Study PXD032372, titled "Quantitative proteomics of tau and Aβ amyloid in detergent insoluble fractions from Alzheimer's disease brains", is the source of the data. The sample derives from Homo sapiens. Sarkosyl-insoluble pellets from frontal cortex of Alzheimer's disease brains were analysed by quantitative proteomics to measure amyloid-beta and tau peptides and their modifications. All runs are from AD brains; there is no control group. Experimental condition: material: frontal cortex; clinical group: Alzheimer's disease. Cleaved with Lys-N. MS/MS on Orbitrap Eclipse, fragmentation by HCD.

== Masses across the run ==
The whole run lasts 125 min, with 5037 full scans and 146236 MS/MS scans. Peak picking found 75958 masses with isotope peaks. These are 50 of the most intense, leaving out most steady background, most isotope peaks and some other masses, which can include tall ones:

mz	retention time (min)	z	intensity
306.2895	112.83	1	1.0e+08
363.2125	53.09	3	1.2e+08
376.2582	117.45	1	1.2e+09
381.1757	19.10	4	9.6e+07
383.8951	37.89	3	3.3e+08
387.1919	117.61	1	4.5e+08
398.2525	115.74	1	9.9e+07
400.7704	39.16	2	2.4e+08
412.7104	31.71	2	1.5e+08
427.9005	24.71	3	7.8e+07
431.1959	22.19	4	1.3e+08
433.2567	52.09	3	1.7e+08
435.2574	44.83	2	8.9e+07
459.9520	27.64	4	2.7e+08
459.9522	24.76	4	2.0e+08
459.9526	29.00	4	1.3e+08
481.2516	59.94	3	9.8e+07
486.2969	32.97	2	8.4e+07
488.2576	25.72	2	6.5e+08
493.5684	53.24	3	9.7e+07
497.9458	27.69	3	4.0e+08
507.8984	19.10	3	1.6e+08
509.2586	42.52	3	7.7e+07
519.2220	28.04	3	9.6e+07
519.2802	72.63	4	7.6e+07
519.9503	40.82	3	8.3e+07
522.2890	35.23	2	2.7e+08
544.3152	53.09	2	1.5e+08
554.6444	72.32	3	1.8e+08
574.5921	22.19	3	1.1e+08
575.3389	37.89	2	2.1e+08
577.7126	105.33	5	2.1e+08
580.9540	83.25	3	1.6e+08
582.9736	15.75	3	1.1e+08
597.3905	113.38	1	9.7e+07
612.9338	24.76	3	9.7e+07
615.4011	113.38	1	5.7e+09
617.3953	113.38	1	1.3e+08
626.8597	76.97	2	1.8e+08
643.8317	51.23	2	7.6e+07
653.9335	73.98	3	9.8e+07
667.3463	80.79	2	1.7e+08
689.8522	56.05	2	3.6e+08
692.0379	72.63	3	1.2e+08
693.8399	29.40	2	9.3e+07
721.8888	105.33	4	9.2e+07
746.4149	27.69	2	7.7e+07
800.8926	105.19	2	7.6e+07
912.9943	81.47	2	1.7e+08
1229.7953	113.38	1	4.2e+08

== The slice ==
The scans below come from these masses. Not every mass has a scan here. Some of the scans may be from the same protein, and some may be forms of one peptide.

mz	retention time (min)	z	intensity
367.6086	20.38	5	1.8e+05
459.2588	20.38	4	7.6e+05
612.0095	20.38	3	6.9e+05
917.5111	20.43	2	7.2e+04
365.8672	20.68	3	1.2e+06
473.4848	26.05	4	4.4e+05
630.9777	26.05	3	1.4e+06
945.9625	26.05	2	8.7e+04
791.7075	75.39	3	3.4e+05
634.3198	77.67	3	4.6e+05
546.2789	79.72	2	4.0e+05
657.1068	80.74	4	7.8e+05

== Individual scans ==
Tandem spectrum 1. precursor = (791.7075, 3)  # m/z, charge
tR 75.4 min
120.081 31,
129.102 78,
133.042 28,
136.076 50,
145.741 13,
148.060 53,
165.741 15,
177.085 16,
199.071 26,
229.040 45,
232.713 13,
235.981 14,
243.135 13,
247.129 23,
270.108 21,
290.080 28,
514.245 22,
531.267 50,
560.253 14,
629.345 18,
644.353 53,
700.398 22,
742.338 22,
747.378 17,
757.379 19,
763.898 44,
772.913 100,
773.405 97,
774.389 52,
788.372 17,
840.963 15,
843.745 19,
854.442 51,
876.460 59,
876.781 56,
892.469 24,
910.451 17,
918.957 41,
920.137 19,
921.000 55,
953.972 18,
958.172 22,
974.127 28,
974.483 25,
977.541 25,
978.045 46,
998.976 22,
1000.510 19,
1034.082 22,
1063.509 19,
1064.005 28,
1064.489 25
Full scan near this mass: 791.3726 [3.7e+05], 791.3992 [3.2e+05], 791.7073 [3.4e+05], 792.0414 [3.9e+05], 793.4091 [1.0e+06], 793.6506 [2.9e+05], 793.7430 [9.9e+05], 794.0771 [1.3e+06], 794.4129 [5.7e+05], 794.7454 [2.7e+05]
Identified fragments:
- y1 +E, 148.060
- y2 +V, 247.129
- b11²⁺, 629.345
- b14²⁺ +ASE, 772.913
- b15²⁺ +Y, 854.442
- b16²⁺ +E, 918.957
- b17²⁺ +C[Carbamidomethyl], 998.976
- b18²⁺ +E, 1063.509
- b14-H2O²⁺, 763.898
- b16-NH3²⁺, 910.451
- Imm-C(cam), 133.042
- Imm-Y, 136.076
- b18²⁺ M+1, 1064.005
Peptide: KSAIC[Carbamidomethyl]RVTLLDASEYEC[Carbamidomethyl]EVE isolated at M+1 [probable]

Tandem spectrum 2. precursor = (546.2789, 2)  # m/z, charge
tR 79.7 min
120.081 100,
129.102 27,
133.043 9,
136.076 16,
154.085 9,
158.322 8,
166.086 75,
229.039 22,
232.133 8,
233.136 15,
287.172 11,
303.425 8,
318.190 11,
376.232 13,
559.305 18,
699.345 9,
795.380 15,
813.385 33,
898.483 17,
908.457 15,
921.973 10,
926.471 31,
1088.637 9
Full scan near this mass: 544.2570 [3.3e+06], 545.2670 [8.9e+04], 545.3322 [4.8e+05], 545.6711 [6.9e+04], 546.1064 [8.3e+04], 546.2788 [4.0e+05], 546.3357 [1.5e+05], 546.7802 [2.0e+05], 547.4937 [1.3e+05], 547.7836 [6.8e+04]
Identified fragments:
- y1 +F, 166.086
- b3 +KGT, 287.172
- b6 +PWE, 699.345
- b8 +GG, 813.385
- b9 +L, 926.471
- b8-H2O, 795.380
- b9-H2O, 908.457
- Imm-F, 120.081
Peptide: KGTPWEGGLF [probable]

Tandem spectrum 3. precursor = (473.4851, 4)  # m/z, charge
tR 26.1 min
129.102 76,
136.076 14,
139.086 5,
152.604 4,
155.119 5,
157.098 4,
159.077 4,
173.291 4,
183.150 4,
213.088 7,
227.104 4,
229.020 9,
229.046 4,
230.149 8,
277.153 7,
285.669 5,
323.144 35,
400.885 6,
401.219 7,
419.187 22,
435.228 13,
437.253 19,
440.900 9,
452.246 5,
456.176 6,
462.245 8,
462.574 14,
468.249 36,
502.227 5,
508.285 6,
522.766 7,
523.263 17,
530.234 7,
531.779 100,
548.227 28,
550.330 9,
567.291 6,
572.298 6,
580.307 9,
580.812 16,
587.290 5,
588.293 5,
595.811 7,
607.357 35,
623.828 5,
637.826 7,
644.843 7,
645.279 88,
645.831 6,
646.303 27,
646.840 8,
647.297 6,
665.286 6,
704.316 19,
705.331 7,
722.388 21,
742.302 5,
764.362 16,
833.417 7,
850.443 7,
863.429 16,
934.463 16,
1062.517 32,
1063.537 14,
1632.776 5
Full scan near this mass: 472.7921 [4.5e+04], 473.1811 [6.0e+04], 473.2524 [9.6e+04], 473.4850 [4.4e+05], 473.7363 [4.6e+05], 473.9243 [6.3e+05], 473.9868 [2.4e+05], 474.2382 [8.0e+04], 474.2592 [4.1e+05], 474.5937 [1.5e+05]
Identified fragments:
- y3 +ERD, 419.187
- y4 +E, 548.227
- y5 +P, 645.279
- y5²⁺, 323.144
- b9²⁺, 531.779
- b10²⁺ +P, 580.307
- b11²⁺ +S, 623.828
- b9-NH3²⁺, 523.263
- Imm-Y, 136.076
Peptide: KAVVYRETDPSPEERD [probable]

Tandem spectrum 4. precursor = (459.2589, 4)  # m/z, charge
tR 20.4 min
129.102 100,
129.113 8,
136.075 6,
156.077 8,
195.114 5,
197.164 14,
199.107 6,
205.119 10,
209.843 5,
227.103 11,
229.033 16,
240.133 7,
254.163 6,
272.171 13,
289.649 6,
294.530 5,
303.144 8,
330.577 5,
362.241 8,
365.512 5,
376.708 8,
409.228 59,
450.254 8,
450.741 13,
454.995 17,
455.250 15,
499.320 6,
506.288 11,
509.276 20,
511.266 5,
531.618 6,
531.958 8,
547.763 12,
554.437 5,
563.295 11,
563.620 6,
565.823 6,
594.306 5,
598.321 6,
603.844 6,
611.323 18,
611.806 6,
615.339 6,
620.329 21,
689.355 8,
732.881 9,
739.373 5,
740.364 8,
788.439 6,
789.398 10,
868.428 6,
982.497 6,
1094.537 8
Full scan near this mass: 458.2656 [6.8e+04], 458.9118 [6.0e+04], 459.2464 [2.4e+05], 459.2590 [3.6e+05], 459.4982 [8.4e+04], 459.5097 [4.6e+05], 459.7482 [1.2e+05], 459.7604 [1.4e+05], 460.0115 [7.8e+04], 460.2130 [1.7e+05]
Identified fragments:
- y1 +H, 156.077
- y3 +PR, 409.228
- y3²⁺, 205.119
- y5 +TT, 611.323
- y6 +E, 740.364
- y7 +Q, 868.428
- y9 +PE, 1094.537
- y9²⁺, 547.763
- y9³⁺, 365.512
- y10²⁺ +K, 611.806
- y12²⁺ +EL, 732.881
- y13³⁺ +K, 531.618
- b4, 499.320
- y5-NH3, 594.306
- b6-NH3²⁺, 362.241
- b10-NH3²⁺, 603.844
- prec-NH3⁴⁺, 454.995
- Imm-R, 129.113
- prec-NH3⁴⁺ M+1, 455.250
Peptide: KIKELKPEQETTPRH [confident]

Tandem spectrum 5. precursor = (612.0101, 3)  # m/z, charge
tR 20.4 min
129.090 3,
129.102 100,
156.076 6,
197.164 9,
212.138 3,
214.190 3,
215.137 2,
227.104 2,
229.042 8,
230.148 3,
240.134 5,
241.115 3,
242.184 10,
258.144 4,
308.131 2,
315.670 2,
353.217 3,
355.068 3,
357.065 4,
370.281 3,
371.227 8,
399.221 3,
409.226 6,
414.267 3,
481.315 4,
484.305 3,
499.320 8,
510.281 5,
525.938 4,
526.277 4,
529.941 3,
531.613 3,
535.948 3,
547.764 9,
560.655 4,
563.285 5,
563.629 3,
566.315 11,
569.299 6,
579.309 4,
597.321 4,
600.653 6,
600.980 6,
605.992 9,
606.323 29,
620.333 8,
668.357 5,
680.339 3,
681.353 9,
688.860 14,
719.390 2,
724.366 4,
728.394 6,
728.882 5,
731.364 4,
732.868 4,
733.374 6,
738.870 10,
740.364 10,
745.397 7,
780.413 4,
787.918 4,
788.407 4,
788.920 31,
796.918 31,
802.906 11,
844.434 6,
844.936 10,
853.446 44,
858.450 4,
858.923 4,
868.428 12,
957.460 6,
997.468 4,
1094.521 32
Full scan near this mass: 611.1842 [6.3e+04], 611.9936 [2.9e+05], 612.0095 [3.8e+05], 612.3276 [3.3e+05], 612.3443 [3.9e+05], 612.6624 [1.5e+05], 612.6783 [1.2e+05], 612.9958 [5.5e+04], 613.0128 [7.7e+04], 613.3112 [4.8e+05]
Same neutral mass as scan 4, in a different charge state and at about the same time. The peaks in common include scan 4's y1, y3, y6, y7, y9, y9²⁺, y12²⁺ and y13³⁺.
Identified fragments:
- y1 +H, 156.076
- y3 +PR, 409.226
- y4 +T, 510.281
- y6 +ET, 740.364
- y7 +Q, 868.428
- y8 +E, 997.468
- y9 +P, 1094.521
- y9²⁺, 547.764
- y11²⁺ +LK, 668.357
- y12²⁺ +E, 732.868
- y13²⁺ +K, 796.918
- y13³⁺, 531.613
- b2 +KI, 242.184
- b3 +K, 370.281
- b4 +E, 499.320
- y12-NH3²⁺, 724.366
- y13-H2O²⁺, 787.918
- y13-NH3²⁺, 788.407
- y14-NH3²⁺, 844.936
- b4-H2O, 481.315
- a2, 214.190
- prec-NH3³⁺, 606.323
- int. IKE-H2O, 353.217
- int. IKE, 371.227
- y12²⁺ M+1, 733.374
Peptide: KIKELKPEQETTPRH [confident]

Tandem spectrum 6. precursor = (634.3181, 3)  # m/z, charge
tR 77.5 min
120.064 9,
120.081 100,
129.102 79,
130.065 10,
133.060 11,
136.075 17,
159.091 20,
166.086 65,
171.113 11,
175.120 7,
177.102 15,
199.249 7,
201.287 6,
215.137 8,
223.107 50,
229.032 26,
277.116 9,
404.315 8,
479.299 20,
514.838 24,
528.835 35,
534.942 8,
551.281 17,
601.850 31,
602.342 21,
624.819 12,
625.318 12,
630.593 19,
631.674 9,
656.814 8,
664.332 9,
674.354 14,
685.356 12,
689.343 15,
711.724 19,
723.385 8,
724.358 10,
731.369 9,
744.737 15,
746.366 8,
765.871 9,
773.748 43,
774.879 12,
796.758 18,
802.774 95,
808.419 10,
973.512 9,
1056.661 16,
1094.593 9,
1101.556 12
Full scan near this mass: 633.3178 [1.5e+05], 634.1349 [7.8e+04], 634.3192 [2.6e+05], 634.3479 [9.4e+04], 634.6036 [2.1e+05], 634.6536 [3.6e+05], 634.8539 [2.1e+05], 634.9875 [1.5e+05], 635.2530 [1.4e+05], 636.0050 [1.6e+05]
Identified fragments:
- y1 +F, 166.086
- y2 +G, 223.107
- b8, 973.512
- b9 +Q, 1101.556
- b9²⁺, 551.281
- b10²⁺ +F, 624.819
- b11²⁺ +E, 689.343
- b12-NH3²⁺, 724.358
- b13-NH3²⁺, 774.879
- Imm-F, 120.081
- Imm-Y, 136.075
- b10²⁺ M+1, 625.318
Peptide: KIRPGEYEQFESTIGF [probable]

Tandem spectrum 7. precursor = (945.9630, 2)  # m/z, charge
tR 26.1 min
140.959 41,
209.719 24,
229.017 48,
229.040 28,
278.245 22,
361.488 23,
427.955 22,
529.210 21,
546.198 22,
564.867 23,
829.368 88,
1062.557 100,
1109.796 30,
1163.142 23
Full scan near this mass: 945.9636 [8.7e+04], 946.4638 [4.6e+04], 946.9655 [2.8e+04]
Identified fragments:
- y7, 829.368
- b9, 1062.557
Peptide: KAVVYRETDPSPEERD [possible]

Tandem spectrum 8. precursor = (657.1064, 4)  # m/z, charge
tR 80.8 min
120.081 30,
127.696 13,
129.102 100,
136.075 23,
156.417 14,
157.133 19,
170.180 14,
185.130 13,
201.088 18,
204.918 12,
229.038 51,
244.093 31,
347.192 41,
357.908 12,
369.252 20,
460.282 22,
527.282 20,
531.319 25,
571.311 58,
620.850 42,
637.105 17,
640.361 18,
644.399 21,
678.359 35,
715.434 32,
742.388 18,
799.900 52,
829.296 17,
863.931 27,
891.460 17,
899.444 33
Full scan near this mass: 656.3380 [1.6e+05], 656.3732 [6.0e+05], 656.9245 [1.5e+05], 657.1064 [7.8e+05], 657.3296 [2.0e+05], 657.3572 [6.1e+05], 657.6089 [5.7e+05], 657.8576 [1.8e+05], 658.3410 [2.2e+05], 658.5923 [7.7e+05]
Identified fragments:
- y3 +KEA, 347.192
- y4 +I, 460.282
- y5 +A, 531.319
- y6 +L, 644.399
- y7 +A, 715.434
- b10²⁺, 571.311
- b11²⁺ +V, 620.850
- b12²⁺ +D, 678.359
- b13²⁺ +Q, 742.388
- b14²⁺ +D, 799.900
- b15²⁺ +Q, 863.931
- b16²⁺ +A, 899.444
- y2-H2O, 201.088
- int. AL-CO, 157.133
- int. AL, 185.130
- int. DQ, 244.093
Peptide: KRIIITGDEDVDQDQALALAIKEA [confident]

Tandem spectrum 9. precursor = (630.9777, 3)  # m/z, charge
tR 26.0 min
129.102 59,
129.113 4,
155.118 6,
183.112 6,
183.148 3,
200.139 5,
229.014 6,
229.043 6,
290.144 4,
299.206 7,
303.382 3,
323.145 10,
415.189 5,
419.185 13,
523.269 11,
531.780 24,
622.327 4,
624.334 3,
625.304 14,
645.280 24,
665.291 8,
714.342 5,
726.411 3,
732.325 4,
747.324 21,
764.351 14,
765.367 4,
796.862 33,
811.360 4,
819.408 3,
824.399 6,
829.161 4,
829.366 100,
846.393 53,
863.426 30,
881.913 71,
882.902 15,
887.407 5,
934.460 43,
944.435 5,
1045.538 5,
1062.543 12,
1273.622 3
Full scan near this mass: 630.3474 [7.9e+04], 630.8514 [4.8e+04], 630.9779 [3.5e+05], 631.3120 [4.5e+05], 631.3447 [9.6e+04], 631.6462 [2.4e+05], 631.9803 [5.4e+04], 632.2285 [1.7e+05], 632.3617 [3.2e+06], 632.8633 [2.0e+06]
Same neutral mass as scan 3, in a different charge state and at about the same time. Shared peaks include that scan's b9²⁺, y3, y5 and y5²⁺.
Identified fragments:
- y2 +RD, 290.144
- y3 +E, 419.185
- y5 +PE, 645.280
- y5²⁺, 323.145
- y6 +S, 732.325
- y7 +P, 829.366
- y7²⁺, 415.189
- y12²⁺, 747.324
- y13²⁺ +V, 796.862
- y14²⁺ +V, 846.393
- y15²⁺ +A, 881.913
- b2 +KA, 200.139
- b3 +V, 299.206
- b9, 1062.543
- b9²⁺, 531.780
- y7-H2O, 811.360
- b2-NH3, 183.112
- b9-NH3, 1045.538
- b9-NH3²⁺, 523.269
- prec-NH3³⁺, 625.304
- Imm-R, 129.113
Peptide: KAVVYRETDPSPEERD [confident]

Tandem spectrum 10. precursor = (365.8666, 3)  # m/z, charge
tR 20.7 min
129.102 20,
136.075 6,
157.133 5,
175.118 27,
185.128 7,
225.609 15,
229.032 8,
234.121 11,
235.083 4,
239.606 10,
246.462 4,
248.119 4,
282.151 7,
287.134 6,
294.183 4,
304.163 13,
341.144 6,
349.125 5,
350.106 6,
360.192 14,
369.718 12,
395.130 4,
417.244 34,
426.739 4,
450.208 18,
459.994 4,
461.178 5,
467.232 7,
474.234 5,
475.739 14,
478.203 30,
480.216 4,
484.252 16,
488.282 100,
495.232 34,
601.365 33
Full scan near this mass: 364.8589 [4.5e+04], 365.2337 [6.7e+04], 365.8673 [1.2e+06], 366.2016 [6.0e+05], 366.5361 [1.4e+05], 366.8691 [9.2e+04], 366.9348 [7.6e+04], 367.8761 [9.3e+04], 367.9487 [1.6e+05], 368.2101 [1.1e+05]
Identified fragments:
- y1 +R, 175.118
- y2 +E, 304.163
- y3 +I, 417.244
- y4 +A, 488.282
- y5 +L, 601.365
- y6²⁺ +H, 369.718
- y7²⁺ +N, 426.739
- y8²⁺ +D, 484.252
- b4, 495.232
- b4²⁺, 248.119
- y2-NH3, 287.134
- y8-NH3²⁺, 475.739
- b3-NH3, 341.144
- b4-NH3, 478.203
- b4-NH3²⁺, 239.606
- prec-NH3³⁺, 360.192
- int. LA-CO, 157.133
- int. LA, 185.128
Peptide: KDNHLAIER [confident]

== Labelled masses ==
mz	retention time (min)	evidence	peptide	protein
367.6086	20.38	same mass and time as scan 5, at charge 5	KIKELKPEQETTPRH	EPB41L1
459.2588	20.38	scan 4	KIKELKPEQETTPRH	EPB41L1
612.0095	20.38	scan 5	KIKELKPEQETTPRH	EPB41L1
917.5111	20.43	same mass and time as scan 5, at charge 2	KIKELKPEQETTPRH	EPB41L1
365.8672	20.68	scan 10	KDNHLAIER	EPB41L1
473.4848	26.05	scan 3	KAVVYRETDPSPEERD	EPB41L1
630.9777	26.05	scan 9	KAVVYRETDPSPEERD	EPB41L1
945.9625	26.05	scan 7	KAVVYRETDPSPEERD (uncertain)	EPB41L1, if the peptide is right
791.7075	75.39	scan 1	KSAIC[Carbamidomethyl]RVTLLDASEYEC[Carbamidomethyl]EVE isolated at M+1	EPB41L1
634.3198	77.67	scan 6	KIRPGEYEQFESTIGF	EPB41L1
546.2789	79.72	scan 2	KGTPWEGGLF	UBE2I
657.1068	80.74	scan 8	KRIIITGDEDVDQDQALALAIKEA	EPB41L1

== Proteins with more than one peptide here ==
- Scans 1, 3, 4, 5, 6, 8, 9 and 10: 6 peptides of Band 4.1-like protein 1 (EPB41L1, Q9H4G0). These scans cover residues 95-114, 337-352, 478-492, 595-603, 826-849 and 860-875 of its 881 residues. Scan 7 may belong here too.